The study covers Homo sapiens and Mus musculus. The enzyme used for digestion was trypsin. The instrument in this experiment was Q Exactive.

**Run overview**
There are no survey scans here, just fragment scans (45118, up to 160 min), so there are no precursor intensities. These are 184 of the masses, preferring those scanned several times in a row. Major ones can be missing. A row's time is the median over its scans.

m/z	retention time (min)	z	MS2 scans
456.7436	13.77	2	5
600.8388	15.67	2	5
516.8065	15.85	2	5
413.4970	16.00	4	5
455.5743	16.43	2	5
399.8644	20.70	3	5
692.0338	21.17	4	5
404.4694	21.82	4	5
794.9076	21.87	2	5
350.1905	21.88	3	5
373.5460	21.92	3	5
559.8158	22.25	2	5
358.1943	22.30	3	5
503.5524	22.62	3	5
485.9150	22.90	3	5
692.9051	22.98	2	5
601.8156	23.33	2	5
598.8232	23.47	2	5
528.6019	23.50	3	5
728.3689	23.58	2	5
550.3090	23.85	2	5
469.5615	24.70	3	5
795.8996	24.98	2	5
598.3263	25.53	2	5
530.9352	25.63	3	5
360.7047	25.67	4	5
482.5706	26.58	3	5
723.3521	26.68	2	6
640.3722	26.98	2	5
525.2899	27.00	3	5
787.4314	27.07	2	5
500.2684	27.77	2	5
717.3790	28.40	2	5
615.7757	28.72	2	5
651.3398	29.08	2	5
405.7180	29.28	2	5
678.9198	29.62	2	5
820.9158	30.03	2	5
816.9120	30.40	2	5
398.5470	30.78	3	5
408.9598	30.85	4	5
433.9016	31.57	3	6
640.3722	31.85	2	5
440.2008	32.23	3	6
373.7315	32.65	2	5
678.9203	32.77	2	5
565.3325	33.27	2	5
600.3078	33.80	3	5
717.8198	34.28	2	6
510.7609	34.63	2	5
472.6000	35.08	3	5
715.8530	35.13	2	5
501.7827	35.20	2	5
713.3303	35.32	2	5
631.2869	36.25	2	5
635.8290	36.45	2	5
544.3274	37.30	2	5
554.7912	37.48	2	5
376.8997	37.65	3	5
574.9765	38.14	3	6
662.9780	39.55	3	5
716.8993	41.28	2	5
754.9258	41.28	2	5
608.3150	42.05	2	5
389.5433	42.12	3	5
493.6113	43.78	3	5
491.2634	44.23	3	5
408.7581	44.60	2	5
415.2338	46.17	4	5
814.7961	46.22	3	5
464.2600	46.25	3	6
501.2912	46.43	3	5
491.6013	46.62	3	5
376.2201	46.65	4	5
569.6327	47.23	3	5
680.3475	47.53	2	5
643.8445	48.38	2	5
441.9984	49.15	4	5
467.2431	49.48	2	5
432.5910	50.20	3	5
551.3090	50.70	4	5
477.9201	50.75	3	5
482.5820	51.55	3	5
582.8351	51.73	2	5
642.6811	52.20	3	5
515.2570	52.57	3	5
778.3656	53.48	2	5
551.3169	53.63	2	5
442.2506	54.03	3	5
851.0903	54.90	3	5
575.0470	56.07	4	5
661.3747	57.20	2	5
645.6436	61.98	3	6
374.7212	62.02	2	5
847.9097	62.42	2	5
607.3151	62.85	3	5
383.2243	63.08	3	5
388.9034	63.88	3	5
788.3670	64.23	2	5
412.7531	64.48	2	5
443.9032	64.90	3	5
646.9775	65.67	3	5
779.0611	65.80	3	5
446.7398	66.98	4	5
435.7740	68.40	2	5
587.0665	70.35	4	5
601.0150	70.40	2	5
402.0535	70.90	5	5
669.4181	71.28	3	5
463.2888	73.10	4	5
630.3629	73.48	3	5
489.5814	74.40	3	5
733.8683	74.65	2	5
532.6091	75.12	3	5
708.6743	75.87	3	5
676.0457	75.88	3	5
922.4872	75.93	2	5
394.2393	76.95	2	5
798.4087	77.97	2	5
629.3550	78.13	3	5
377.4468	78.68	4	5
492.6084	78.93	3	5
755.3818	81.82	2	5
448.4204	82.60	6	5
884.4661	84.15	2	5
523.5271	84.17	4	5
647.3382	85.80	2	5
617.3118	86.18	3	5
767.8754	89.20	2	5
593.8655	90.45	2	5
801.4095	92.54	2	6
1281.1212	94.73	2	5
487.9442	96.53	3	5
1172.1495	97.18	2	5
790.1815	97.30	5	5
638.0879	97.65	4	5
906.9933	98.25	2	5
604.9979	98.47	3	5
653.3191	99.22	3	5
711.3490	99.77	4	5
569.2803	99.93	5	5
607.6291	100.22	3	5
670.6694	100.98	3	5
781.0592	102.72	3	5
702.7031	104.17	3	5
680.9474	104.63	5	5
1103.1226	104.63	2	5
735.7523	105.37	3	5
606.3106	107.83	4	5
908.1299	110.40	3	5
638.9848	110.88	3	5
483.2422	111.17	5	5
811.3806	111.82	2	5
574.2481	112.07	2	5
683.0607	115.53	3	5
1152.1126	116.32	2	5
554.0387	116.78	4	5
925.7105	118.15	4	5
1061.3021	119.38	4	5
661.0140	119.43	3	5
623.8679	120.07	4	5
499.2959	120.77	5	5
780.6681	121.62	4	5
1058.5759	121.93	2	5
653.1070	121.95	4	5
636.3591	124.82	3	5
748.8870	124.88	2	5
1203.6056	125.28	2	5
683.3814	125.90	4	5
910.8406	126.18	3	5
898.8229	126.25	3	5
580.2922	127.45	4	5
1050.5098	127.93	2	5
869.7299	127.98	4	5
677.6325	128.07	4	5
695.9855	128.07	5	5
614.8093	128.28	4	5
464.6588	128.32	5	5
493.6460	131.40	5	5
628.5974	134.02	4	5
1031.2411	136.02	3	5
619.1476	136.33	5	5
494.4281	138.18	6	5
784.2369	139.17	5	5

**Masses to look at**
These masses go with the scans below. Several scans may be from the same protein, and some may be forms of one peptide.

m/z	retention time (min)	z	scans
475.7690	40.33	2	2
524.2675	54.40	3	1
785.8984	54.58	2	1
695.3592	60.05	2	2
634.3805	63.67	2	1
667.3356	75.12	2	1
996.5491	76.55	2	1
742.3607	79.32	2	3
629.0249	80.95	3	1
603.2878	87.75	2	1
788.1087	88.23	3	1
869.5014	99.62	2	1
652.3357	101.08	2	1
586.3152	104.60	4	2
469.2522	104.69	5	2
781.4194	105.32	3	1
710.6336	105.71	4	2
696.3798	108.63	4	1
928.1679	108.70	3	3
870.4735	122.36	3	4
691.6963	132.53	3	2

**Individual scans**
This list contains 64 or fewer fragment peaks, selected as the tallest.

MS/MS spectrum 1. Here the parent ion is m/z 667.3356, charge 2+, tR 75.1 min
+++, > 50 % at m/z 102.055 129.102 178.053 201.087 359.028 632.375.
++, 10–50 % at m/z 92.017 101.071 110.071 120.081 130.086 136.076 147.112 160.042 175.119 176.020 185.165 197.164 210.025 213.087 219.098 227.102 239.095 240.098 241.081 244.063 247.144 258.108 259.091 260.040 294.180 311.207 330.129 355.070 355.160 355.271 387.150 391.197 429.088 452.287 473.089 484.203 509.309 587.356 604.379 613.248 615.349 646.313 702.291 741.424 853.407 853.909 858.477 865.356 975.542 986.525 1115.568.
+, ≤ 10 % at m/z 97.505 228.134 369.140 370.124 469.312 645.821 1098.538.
Best candidate: KILNYPEQEEA
ID confidence: 0.99
Protein: E3 ubiquitin-protein ligase MARCHF5 (MARCHF5, Q9NX47)
Fragment assignments:
101.071: immonium Q
102.055: immonium E
136.076: immonium Y
201.087: y2-H2O
219.098: y2
330.129: y3-H2O
355.160: internal PEQ
355.271: b3
369.140: internal EQE-H2O
387.150: internal EQE
391.197: internal LNY
452.287: b4-NH3
469.312: b4
484.203: internal PEQE
604.379: a5
613.248: internal PEQEE
615.349: b5-NH3
632.375: b5
702.291: y6
858.477: b7
865.356: y7
986.525: b8
1098.538: b9-NH3
1115.568: b9

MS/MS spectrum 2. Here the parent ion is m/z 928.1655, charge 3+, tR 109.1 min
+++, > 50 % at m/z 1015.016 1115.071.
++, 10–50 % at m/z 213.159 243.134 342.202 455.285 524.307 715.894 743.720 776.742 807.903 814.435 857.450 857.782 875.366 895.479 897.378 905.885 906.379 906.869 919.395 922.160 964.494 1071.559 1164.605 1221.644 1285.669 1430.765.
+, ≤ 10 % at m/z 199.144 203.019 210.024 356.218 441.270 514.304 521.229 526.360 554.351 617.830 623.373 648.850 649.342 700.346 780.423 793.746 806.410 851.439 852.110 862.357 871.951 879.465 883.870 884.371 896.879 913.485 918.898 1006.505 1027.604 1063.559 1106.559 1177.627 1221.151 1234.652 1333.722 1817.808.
Best candidate: VLELVSITANKNTCPGDRSAITPGGLR
ID confidence: 0.90
Protein: Serine hydroxymethyltransferase, mitochondrial (SHMT2, P34897)
Fragment assignments:
213.159: b2
243.134: internal LE
342.202: b3
356.218: internal LEL
455.285: b4
514.304: y10 2+
526.360: a5
554.351: b5
623.373: b6-H2O
648.850: y13 2+
807.903: y16 2+
814.435: y24 3+
857.450: y25 3+
857.782: y25 3+ isotope
871.951: y17 2+
922.160: p-H2O 3+
964.494: y19 2+
1006.505: y20-NH3 2+
1015.016: y20 2+
1027.604: y10
1071.559: y21 2+
1106.559: y22-NH3 2+
1115.071: y22 2+
1164.605: y23 2+
1221.151: y24 2+
1221.644: y24 2+ isotope
1285.669: y25 2+

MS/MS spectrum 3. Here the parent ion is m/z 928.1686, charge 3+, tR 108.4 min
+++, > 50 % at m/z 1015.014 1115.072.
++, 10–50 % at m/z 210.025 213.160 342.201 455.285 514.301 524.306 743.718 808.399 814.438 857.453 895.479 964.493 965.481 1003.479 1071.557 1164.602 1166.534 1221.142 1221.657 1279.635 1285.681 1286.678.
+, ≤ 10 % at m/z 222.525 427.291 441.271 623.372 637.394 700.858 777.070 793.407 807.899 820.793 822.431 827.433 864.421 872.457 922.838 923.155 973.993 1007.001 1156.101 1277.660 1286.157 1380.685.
The same precursor as scan 2. Shared peaks include scan 2's y20 2+, y21 2+, y22 2+, y23 2+, y24 2+, y24 3+, y25 2+ and y25 3+.
Best candidate: VLELVSITANKNTCPGDRSAITPGGLR
ID confidence: 0.90
Protein: Serine hydroxymethyltransferase, mitochondrial (SHMT2, P34897)
Fragment assignments:
213.160: b2
342.201: b3
427.291: a4
455.285: b4
514.301: y10 2+
623.372: b6-H2O
807.899: y16 2+
808.399: y16 2+ isotope
814.438: y24 3+
857.453: y25 3+
964.493: y19 2+
1015.014: y20 2+
1071.557: y21 2+
1115.072: y22 2+
1156.101: y23-NH3 2+
1164.602: y23 2+
1221.142: y24 2+
1285.681: y25 2+

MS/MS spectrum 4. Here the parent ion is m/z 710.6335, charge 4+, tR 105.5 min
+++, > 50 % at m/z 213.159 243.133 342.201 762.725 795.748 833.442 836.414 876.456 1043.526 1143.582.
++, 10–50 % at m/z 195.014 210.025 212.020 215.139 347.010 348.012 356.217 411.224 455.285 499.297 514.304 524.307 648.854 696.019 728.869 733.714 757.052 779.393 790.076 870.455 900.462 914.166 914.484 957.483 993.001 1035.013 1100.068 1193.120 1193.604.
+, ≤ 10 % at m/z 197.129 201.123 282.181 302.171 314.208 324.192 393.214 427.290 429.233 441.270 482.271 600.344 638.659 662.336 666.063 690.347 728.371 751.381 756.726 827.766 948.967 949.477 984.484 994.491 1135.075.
Against scan 3, the neutral mass is about 57.02 Da heavier. The peaks in common include scan 3's b2, b3, b4 and y10 2+. Shifted by that mass, divided by the ion's charge: scan 3's y16 2+ to 836.414, y19 2+ to 993.001, y20 2+ to 1043.526, y21 2+ to 1100.068, y22 2+ to 1143.582.
Best candidate: VLELVSITANKNTC(+57.02)PGDRSAITPGGLR
ID confidence: 0.99
Protein: Serine hydroxymethyltransferase, mitochondrial (SHMT2, P34897)
Fragment assignments:
197.129: internal IT-H2O
201.123: internal SI
213.159: b2
215.139: internal IT
243.133: internal LE
302.171: internal SIT
314.208: a3
324.192: b3-H2O
342.201: b3
356.217: internal LEL
427.290: a4
429.233: internal ELVS
455.285: b4
482.271: y5-NH3
499.297: y5
514.304: y10 2+
600.344: y6
638.659: y18 3+
648.854: y13 2+
662.336: y19 3+
696.019: y20 3+
728.869: y14 2+
733.714: y21 3+
762.725: y22 3+
779.393: y15 2+
795.748: y23 3+
833.442: y24 3+
836.414: y16 2+
876.456: y25 3+
900.462: y17 2+
948.967: y18-NH3 2+
957.483: y18 2+
984.484: y19-NH3 2+
993.001: y19 2+
1035.013: y20-NH3 2+
1043.526: y20 2+
1100.068: y21 2+
1135.075: y22-NH3 2+
1143.582: y22 2+
1193.120: y23 2+

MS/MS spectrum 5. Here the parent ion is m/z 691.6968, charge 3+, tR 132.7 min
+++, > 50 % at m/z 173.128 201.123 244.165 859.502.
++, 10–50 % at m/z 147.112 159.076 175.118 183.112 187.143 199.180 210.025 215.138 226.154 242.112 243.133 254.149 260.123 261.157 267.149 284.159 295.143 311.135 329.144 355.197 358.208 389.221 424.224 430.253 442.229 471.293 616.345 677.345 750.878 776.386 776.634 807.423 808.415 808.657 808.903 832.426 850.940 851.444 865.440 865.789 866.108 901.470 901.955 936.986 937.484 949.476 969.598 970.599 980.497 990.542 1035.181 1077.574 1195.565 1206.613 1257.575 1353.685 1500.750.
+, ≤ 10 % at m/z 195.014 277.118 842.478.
Best candidate: ISATSIFFESMPYKLNPK
ID confidence: 0.99
Protein: Serine hydroxymethyltransferase, mitochondrial (SHMT2, P34897)
Fragment assignments:
147.112: y1
159.076: internal SA
173.128: a2
183.112: b2-H2O
201.123: b2
226.154: y2-H2O
242.112: internal SAT-H2O
244.165: y2
254.149: b3-H2O
260.123: internal SAT
261.157: internal IF
267.149: internal FF-CO
277.118: internal FE
295.143: internal FF
355.197: b4-H2O
358.208: y3
389.221: internal PYK
430.253: y7 2+
442.229: b5-H2O
471.293: y4
616.345: internal PYKLN
677.345: y11 2+
750.878: y12 2+
807.423: y13 2+
842.478: y7-NH3
850.940: y14 2+
851.444: y14 2+ isotope
859.502: y7
901.470: y15 2+
936.986: y16 2+
937.484: y16 2+ isotope
980.497: y17 2+
990.542: y8
1077.574: y9
1206.613: y10
1353.685: y11
1500.750: y12

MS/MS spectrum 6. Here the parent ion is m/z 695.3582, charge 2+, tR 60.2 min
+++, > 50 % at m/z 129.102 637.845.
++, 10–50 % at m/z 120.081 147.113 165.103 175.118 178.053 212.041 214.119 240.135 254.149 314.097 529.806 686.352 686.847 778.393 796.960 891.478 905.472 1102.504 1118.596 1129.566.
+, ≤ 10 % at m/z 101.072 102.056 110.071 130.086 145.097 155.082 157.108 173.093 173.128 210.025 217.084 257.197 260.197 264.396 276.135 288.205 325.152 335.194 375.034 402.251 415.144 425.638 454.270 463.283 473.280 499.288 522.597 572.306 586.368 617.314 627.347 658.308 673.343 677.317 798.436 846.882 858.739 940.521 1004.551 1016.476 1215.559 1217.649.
Best candidate: DSETSQRLANLR
ID confidence: 0.99
Protein: Serine hydroxymethyltransferase, mitochondrial (SHMT2, P34897)
Fragment assignments:
101.072: immonium Q
102.056: immonium E
157.108: y1-H2O
175.118: y1
288.205: y2
314.097: b3-H2O
402.251: y3
415.144: b4-H2O
473.280: y4
529.806: y9 2+
586.368: y5
637.845: y11 2+
686.352: p-H2O 2+
686.847: p-NH3 2+
940.521: y8-NH3
1102.504: b10
Looks chimeric with: ATVNLLGEEKKST (2+, m/z 695.38): b2 173.093, y3 335.194, b5 499.288, y7 778.393, b8 798.436, y8 891.478

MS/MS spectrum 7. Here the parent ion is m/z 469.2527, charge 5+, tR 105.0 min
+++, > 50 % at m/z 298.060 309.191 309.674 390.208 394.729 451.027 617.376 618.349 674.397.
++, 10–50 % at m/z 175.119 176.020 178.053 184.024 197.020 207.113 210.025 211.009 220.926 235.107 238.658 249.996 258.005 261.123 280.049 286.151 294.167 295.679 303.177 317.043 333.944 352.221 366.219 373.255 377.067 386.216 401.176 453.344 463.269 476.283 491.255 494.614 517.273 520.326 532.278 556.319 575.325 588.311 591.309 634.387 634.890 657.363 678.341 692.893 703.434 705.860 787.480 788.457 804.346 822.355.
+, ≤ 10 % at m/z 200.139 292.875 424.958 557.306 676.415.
Best candidate: TAKLQDFKSFLLKDSETSQR
ID confidence: 0.90
Protein: Serine hydroxymethyltransferase, mitochondrial (SHMT2, P34897)
Fragment assignments:
175.119: y1
286.151: y2-NH3
303.177: y2
390.208: y3
491.255: y4
705.860: y12 2+
804.346: y7-H2O
822.355: y7

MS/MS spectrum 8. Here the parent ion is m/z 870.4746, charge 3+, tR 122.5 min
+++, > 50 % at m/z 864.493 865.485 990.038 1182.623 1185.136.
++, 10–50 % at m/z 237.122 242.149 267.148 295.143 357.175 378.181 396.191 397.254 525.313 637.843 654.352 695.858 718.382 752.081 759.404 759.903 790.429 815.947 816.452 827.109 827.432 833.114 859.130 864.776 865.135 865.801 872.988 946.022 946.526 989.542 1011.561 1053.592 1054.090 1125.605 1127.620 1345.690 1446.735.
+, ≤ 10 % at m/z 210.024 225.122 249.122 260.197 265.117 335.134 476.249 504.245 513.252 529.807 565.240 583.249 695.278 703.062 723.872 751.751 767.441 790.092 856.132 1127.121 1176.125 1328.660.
Best candidate: LQDFKSFLLKDSETSQRLANLR
ID confidence: 0.90
Protein: Serine hydroxymethyltransferase, mitochondrial (SHMT2, P34897)
Fragment assignments:
225.122: b2-NH3
242.149: b2
357.175: b3
476.249: a4
504.245: b4
529.807: y9 2+
637.843: y11 2+
751.751: y19 3+
759.404: y13 2+
759.903: y13 2+ isotope
790.092: y20 3+
790.429: y20 3+ isotope
815.947: y14 2+
816.452: y14 2+ isotope
946.022: y16 2+
946.526: y16 2+ isotope
989.542: y17 2+
990.038: y17 2+ isotope
1053.592: y18 2+
1054.090: y18 2+ isotope
1127.121: y19 2+
1176.125: y20-NH3 2+

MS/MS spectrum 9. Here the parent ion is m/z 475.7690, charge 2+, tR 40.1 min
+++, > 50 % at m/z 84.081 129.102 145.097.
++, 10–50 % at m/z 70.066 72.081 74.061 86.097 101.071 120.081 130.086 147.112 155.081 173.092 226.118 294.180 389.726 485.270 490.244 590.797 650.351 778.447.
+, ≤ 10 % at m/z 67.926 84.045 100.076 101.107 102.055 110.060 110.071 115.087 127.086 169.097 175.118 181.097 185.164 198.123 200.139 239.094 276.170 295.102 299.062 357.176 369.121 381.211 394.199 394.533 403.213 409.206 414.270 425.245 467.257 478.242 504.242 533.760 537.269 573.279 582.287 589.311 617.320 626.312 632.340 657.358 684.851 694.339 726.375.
Best candidate: TAKLQDFK
ID confidence: 0.99
Protein: Serine hydroxymethyltransferase, mitochondrial (SHMT2, P34897)
Fragment assignments:
74.061: a1
84.045: immonium Q-NH3
84.081: immonium K-NH3
86.097: immonium L/I
101.071: immonium Q
101.107: immonium K
120.081: immonium F
129.102: y1-H2O
130.086: y1-NH3
145.097: a2
147.112: y1
155.081: b2-H2O
173.092: b2
200.139: internal AK
276.170: y2-H2O
294.180: y2
357.176: internal LQD
381.211: y6-NH3 2+
389.726: y6 2+
394.199: b7-NH3 2+
409.206: y3
414.270: b4
425.245: y7 2+
467.257: p-NH3 2+
485.270: internal KLQD
504.242: internal LQDF
537.269: y4
632.340: y5-H2O
650.351: y5
657.358: b6
778.447: y6
Looks chimeric with: ATAPQTQHVSPMR (3+, m/z 475.24): y1 175.118, y3 403.213, y4 490.244, y5 589.311, y6 726.375

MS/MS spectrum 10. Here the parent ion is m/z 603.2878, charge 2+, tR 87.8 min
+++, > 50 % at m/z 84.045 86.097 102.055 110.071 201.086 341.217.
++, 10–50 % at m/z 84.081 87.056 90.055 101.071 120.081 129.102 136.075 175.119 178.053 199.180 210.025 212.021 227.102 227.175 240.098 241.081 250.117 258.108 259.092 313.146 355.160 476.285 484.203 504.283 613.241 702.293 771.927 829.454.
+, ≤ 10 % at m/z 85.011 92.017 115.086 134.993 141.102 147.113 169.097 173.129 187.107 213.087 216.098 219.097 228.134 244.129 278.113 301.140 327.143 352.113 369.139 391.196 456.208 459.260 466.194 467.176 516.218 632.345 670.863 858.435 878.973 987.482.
Relative to scan 1, the neutral mass is about 128.10 Da lighter. Recurring here: that scan's y2 and y6. Shifted by that mass: that scan's b3 to 227.175 (b2 here), b4 to 341.217 (b3 here), b5 to 504.283 (b4 here), b8 to 858.435 (b7 here), b9 to 987.482 (b8 here).
Best candidate: ILNYPEQEEA
ID confidence: 0.99
Protein: E3 ubiquitin-protein ligase MARCHF5 (MARCHF5, Q9NX47)
Fragment assignments:
84.045: immonium E-H2O
86.097: immonium L/I
87.056: immonium N
90.055: y1
101.071: immonium Q
102.055: immonium E
136.075: immonium Y
199.180: a2
201.086: y2-H2O
219.097: y2
227.175: b2
341.217: b3
355.160: internal PEQ
391.196: internal LNY
476.285: a4
484.203: internal PEQE
504.283: b4
613.241: internal PEQEE
702.293: y6
858.435: b7
987.482: b8

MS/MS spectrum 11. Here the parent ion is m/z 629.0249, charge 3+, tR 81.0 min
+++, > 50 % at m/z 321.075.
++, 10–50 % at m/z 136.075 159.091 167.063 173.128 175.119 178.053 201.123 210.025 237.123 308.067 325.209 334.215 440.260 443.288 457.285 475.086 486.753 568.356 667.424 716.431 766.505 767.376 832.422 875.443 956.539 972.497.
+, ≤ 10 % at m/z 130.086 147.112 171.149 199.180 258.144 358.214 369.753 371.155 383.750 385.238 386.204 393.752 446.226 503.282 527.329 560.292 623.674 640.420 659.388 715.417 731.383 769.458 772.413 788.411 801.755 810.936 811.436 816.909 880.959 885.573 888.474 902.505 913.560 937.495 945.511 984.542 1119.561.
Best candidate: RSPVKVVFPSGEVVEQK
ID confidence: 0.99
Protein: rRNA methyltransferase 3, mitochondrial (MRM3, Q9HC36)
Fragment assignments:
130.086: y1-NH3
147.112: y1
258.144: y2-NH3
325.209: b6-H2O 2+
334.215: b6 2+
371.155: internal PSGE
383.750: b7 2+
386.204: y3-H2O
440.260: b4
457.285: b8 2+
486.753: y9 2+
503.282: y4
560.292: y10 2+
568.356: b5
667.424: b6
788.411: y7
875.443: y8
913.560: b8
972.497: y9
1119.561: y10

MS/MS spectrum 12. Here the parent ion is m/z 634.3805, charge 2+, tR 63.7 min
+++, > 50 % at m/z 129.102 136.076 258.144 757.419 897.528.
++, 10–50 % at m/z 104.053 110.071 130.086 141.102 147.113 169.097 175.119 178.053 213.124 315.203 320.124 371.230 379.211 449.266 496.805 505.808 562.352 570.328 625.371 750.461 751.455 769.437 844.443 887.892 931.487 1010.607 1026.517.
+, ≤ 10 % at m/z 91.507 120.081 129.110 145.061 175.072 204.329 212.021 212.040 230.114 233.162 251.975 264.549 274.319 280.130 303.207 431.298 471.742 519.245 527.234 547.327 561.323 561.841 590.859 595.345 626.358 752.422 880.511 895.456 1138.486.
Best candidate: SGLIFYRKGVK
ID confidence: 0.99
Protein: Serine hydroxymethyltransferase, mitochondrial (SHMT2, P34897)
Fragment assignments:
120.081: immonium F
129.102: y1-H2O
130.086: y1-NH3
136.076: immonium Y
145.061: b2
147.113: y1
258.144: b3
303.207: y3
371.230: b4
431.298: y4
449.266: y7 2+
505.808: y8 2+
561.323: b10 2+
562.352: y9 2+
590.859: y10 2+
625.371: p-H2O 2+
750.461: y6
880.511: y7-NH3
897.528: y7
1010.607: y8

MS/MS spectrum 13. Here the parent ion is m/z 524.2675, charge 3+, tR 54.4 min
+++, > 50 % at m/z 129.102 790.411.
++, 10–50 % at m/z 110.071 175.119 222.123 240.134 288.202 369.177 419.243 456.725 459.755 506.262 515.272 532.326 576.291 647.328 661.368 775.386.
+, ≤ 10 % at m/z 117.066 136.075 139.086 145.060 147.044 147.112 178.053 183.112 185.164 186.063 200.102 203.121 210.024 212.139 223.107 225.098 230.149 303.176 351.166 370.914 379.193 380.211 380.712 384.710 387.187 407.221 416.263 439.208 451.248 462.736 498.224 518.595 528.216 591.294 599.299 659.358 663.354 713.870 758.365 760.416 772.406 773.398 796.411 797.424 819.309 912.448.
Best candidate: GSTKWVHQAC(+57.02)LQR
ID confidence: 0.99
Protein: E3 ubiquitin-protein ligase MARCHF5 (MARCHF5, Q9NX47)
Fragment assignments:
110.071: immonium H
117.066: a2
145.060: b2
175.119: y1
303.176: y2
416.263: y3
456.725: y7 2+
462.736: b8 2+
506.262: y8 2+
518.595: p-NH3 3+
576.291: y4
599.299: y9 2+
647.328: y5
659.358: b6
663.354: y10 2+
713.870: y11 2+
758.365: y6-NH3
775.386: y6
796.411: b7
912.448: y7

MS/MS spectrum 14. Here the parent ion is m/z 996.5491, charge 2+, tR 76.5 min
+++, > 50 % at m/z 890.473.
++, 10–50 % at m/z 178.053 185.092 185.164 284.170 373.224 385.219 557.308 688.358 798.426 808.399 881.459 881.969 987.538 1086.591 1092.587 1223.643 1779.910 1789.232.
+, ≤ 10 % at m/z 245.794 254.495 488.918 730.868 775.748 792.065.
Best candidate: VIPSPFKHADIVTTTTHK
ID confidence: 0.90
Protein: Serine hydroxymethyltransferase, mitochondrial (SHMT2, P34897)
Fragment assignments:
185.092: internal PS
185.164: a2
284.170: y2
373.224: internal PFK
385.219: y3
557.308: internal PSPFK
688.358: y6
798.426: y14 2+
881.459: y16-H2O 2+
881.969: y16-NH3 2+
890.473: y16 2+
987.538: p-H2O 2+
1086.591: y10
1092.587: b10
1223.643: y11
1779.910: y16

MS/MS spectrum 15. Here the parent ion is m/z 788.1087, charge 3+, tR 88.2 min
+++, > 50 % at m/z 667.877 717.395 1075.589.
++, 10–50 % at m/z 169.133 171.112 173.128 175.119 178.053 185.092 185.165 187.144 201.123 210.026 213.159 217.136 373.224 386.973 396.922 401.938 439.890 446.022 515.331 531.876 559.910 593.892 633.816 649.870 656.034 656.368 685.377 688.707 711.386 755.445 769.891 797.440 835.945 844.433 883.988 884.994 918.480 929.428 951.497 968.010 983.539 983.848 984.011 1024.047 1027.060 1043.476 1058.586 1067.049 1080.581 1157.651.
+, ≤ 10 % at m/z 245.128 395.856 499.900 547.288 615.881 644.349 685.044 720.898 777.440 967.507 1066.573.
Compared with scan 14, this peptide measures about 370.22 Da heavier. Shifted by that mass, divided by the ion's charge: scan 14's y3 to 755.445 (y6 here), y6 to 1058.586 (y9 here), y14 2+ to 983.539 (y17 2+ here), y16 2+ to 1075.589 (y19 2+ here).
Best candidate: VIPSPFKHADIVTTTTHKTLR
ID confidence: 0.90
Protein: Serine hydroxymethyltransferase, mitochondrial (SHMT2, P34897)
Fragment assignments:
175.119: y1
185.165: a2
213.159: b2
373.224: internal PFK
644.349: b12-NH3 2+
685.044: y18 3+
685.377: y18 3+ isotope
717.395: y19 3+
755.445: y6
797.440: y14 2+
983.539: y17 2+
1027.060: y18 2+
1058.586: y9
1066.573: y19-H2O 2+
1075.589: y19 2+
1157.651: y10

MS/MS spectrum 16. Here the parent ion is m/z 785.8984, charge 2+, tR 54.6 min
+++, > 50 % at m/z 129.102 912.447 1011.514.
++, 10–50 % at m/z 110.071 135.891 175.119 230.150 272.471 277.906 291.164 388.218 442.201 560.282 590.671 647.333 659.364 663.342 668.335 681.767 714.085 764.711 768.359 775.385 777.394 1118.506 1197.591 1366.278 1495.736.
Same neutral mass as scan 13, in a different charge state and at about the same time. The peaks in common include that scan's y1, y5, y6, y7 and y10 2+.
Best candidate: GSTKWVHQAC(+57.02)LQR
ID confidence: 0.99
Protein: E3 ubiquitin-protein ligase MARCHF5 (MARCHF5, Q9NX47)
Fragment assignments:
110.071: immonium H
175.119: y1
230.150: internal TK
560.282: b5
647.333: y5
663.342: y10 2+
775.385: y6
777.394: p-NH3 2+
912.447: y7
1011.514: y8
1197.591: y9

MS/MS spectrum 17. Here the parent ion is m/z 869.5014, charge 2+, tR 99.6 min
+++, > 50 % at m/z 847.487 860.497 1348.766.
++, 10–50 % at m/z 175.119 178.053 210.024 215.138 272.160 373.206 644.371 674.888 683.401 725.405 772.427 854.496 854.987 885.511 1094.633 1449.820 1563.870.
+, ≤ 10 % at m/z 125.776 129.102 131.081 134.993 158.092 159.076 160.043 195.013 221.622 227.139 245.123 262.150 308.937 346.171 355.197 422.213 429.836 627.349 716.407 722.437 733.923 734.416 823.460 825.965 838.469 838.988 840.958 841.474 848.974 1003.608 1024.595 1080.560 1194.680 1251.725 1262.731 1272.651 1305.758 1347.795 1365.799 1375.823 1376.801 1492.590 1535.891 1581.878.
Best candidate: SAITPGGLRLGAPALTSR
ID confidence: 0.99
Protein: Serine hydroxymethyltransferase, mitochondrial (SHMT2, P34897)
Fragment assignments:
131.081: a2
158.092: y1-NH3
159.076: b2
175.119: y1
215.138: internal IT
245.123: y2-NH3
262.150: y2
272.160: b3
346.171: y3-NH3
355.197: b4-H2O
373.206: b4
627.349: y6-NH3
644.371: y6
674.888: y14-NH3 2+
683.401: y14 2+
725.405: y15-NH3 2+
733.923: y15 2+
772.427: y8
860.497: p-H2O 2+
885.511: y9
1024.595: y10-NH3
1094.633: b12
1194.680: y12-NH3
1251.725: y13-NH3
1262.731: b14
1347.795: y14-H2O
1348.766: y14-NH3
1365.799: y14
1449.820: y15-NH3
1535.891: a17
1563.870: b17

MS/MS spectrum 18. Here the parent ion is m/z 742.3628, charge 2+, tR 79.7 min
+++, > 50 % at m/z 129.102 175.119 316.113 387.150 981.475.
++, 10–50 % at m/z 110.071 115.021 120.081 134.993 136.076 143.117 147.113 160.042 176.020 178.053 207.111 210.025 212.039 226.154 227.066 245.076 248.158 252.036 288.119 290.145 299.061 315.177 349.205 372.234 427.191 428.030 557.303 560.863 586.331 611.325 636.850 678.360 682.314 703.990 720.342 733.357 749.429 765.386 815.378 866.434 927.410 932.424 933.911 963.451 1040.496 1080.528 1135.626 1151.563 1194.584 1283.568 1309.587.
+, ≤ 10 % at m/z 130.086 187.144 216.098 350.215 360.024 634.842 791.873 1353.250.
Best candidate: TGREIPYTFEDR
ID confidence: 0.90
Protein: Serine hydroxymethyltransferase, mitochondrial (SHMT2, P34897)
Fragment assignments:
120.081: immonium F
136.076: immonium Y
175.119: y1
290.145: y2
315.177: b3
427.191: b4-NH3
557.303: b5
733.357: p-H2O 2+
927.410: y7
1040.496: y8
1194.584: b10
1309.587: b11

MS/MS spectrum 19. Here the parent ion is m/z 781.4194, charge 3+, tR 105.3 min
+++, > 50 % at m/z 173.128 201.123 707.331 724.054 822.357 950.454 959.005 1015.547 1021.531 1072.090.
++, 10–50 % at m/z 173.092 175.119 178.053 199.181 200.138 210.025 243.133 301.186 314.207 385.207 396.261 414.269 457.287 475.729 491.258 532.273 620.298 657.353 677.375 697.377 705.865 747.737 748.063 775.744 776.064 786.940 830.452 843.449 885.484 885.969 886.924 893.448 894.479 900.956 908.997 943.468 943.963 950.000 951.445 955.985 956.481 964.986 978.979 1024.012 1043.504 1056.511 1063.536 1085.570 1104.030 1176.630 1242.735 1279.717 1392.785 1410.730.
Same neutral mass as scan 7, in a different charge state and at about the same time. Recurring here: scan 7's y1, y4, y7 and y12 2+.
Best candidate: TAKLQDFKSFLLKDSETSQR
ID confidence: 0.99
Protein: Serine hydroxymethyltransferase, mitochondrial (SHMT2, P34897)
Fragment assignments:
173.092: b2
175.119: y1
200.138: internal AK
301.186: b3
396.261: b4-H2O
414.269: b4
475.729: y8 2+
491.258: y4
532.273: y9 2+
620.298: y5
657.353: b6
705.865: y12 2+
707.331: y6
724.054: y18 3+
747.737: y19 3+
775.744: p-NH3 3+
822.357: y7
843.449: y14 2+
900.956: y15 2+
950.454: y8
955.985: y16-H2O 2+
956.481: y16-NH3 2+
964.986: y16 2+
1021.531: y17 2+
1063.536: y9
1085.570: y18 2+
1176.630: y10
1279.717: b11
1392.785: b12
1410.730: y12

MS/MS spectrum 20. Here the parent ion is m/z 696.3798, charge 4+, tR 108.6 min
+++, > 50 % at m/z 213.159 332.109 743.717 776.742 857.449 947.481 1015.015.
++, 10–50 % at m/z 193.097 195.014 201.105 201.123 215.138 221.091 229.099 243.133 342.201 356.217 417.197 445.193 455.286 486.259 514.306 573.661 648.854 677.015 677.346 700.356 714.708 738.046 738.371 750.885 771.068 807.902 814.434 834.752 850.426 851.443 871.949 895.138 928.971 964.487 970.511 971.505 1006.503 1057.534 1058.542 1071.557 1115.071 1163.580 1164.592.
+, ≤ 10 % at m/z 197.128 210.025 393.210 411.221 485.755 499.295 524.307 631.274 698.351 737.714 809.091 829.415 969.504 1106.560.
The same neutral mass as scan 3, in a different charge state and at about the same time. Recurring here: scan 3's y10 2+, y16 2+, y19 2+, y20 2+, y21 2+, y22 2+, y24 3+ and y25 3+.
Best candidate: VLELVSITANKNTCPGDRSAITPGGLR
ID confidence: 0.99
Protein: Serine hydroxymethyltransferase, mitochondrial (SHMT2, P34897)
Fragment assignments:
197.128: internal IT-H2O
201.123: internal SI
213.159: b2
215.138: internal IT
243.133: internal LE
342.201: b3
356.217: internal LEL
455.286: b4
499.295: y5
514.306: y10 2+
648.854: y13 2+
677.015: y20 3+
677.346: y20 3+ isotope
700.356: y14 2+
714.708: y21 3+
743.717: y22 3+
750.885: y15 2+
776.742: y23 3+
807.902: y16 2+
814.434: y24 3+
857.449: y25 3+
871.949: y17 2+
895.138: y26 3+
928.971: y18 2+
964.487: y19 2+
1006.503: y20-NH3 2+
1015.015: y20 2+
1071.557: y21 2+
1106.560: y22-NH3 2+
1115.071: y22 2+

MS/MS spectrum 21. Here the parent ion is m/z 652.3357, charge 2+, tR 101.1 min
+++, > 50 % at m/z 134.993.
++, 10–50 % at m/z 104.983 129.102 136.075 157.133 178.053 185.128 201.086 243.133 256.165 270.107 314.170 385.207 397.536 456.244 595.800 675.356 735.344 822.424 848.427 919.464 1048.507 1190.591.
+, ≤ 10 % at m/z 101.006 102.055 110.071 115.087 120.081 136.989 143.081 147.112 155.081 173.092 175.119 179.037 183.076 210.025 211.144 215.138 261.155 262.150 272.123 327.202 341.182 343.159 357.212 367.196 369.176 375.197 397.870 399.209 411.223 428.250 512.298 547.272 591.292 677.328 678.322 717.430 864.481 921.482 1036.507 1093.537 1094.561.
Best candidate: AALEALGSCLNNK
ID confidence: 0.99
Protein: Serine hydroxymethyltransferase, mitochondrial (SHMT2, P34897)
Fragment assignments:
102.055: immonium E
115.087: a2
129.102: y1-H2O
143.081: b2
147.112: y1
256.165: b3
261.155: y2
314.170: internal ALE
357.212: a4
367.196: b4-H2O
375.197: y3
385.207: b4
428.250: a5
456.244: b5
591.292: y5
678.322: y6
735.344: y7
848.427: y8
919.464: y9
1048.507: y10

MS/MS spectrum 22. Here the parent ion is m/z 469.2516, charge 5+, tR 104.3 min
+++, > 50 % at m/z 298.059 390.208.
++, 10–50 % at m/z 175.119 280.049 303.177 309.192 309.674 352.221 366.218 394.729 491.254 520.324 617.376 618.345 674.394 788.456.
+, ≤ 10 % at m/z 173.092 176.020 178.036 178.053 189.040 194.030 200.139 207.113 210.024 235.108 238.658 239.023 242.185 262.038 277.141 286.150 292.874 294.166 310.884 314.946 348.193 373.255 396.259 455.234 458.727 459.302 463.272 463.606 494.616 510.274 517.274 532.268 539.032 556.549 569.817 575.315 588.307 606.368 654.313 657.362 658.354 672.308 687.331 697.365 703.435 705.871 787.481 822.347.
Same precursor as scan 7. The peaks in common include that scan's y1, y2, y3, y4, y7 and y12 2+.
Best candidate: TAKLQDFKSFLLKDSETSQR
ID confidence: 0.99
Protein: Serine hydroxymethyltransferase, mitochondrial (SHMT2, P34897)
Fragment assignments:
173.092: b2
175.119: y1
286.150: y2-NH3
303.177: y2
348.193: internal SFL
390.208: y3
396.259: b4-H2O
491.254: y4
510.274: b9 2+
532.268: y9 2+
657.362: b6
697.365: y12-NH3 2+
705.871: y12 2+
822.347: y7

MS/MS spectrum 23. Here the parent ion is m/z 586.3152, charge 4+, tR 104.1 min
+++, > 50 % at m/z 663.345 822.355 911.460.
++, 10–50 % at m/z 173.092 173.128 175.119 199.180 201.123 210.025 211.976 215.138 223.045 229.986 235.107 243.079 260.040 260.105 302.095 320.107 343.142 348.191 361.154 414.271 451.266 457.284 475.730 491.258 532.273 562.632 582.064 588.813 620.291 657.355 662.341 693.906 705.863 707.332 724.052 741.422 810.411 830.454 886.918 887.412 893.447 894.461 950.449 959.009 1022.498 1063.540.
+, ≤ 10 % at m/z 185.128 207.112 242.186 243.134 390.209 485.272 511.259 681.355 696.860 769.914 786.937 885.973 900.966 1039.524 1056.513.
The same neutral mass as scan 7, in a different charge state. The peaks in common include scan 7's y1, y3, y4, y7 and y12 2+.
Best candidate: TAKLQDFKSFLLKDSETSQR
ID confidence: 0.99
Protein: Serine hydroxymethyltransferase, mitochondrial (SHMT2, P34897)
Fragment assignments:
173.092: b2
175.119: y1
348.191: internal SFL
390.209: y3
414.271: b4
475.730: y8 2+
485.272: internal KLQD
491.258: y4
532.273: y9 2+
562.632: y14 3+
588.813: y10 2+
657.355: b6
662.341: y11 2+
681.355: y17 3+
696.860: y12-H2O 2+
705.863: y12 2+
707.332: y6
724.052: y18 3+
769.914: y13 2+
822.355: y7
900.966: y15 2+
950.449: y8
1063.540: y9

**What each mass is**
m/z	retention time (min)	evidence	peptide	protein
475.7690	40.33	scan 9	TAKLQDFK	SHMT2
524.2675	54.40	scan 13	GSTKWVHQAC(+57.02)LQR	MARCHF5
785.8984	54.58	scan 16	GSTKWVHQAC(+57.02)LQR	MARCHF5
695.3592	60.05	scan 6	DSETSQRLANLR	SHMT2
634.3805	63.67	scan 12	SGLIFYRKGVK	SHMT2
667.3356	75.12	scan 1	KILNYPEQEEA	MARCHF5
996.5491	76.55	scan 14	VIPSPFKHADIVTTTTHK	SHMT2
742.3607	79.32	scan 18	TGREIPYTFEDR	SHMT2
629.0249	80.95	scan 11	RSPVKVVFPSGEVVEQK	MRM3
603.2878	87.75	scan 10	ILNYPEQEEA	MARCHF5
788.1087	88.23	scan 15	VIPSPFKHADIVTTTTHKTLR	SHMT2
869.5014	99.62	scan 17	SAITPGGLRLGAPALTSR	SHMT2
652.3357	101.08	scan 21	AALEALGSCLNNK	SHMT2
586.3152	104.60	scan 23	TAKLQDFKSFLLKDSETSQR	SHMT2
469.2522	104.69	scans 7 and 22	TAKLQDFKSFLLKDSETSQR	SHMT2
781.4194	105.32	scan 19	TAKLQDFKSFLLKDSETSQR	SHMT2
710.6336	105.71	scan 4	VLELVSITANKNTC(+57.02)PGDRSAITPGGLR	SHMT2
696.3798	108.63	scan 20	VLELVSITANKNTCPGDRSAITPGGLR	SHMT2
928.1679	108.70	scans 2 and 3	VLELVSITANKNTCPGDRSAITPGGLR	SHMT2
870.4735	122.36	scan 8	LQDFKSFLLKDSETSQRLANLR	SHMT2
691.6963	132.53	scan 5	ISATSIFFESMPYKLNPK	SHMT2

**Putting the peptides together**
- Scans 1, 10, 13 and 16: 3 peptides of E3 ubiquitin-protein ligase MARCHF5 (MARCHF5, Q9NX47). These scans cover residues 37-49 and 268-278 of its 278 residues.
- Scans 2, 3, 4, 5, 6, 7, 8, 9, 12, 14, 15, 17, 18, 19, 20, 21, 22 and 23: 12 peptides of Serine hydroxymethyltransferase, mitochondrial (SHMT2, P34897). These scans cover residues 83-95, 183-200, 263-283, 287-297, 303-314, 399-434 and 462-486 of its 504 residues.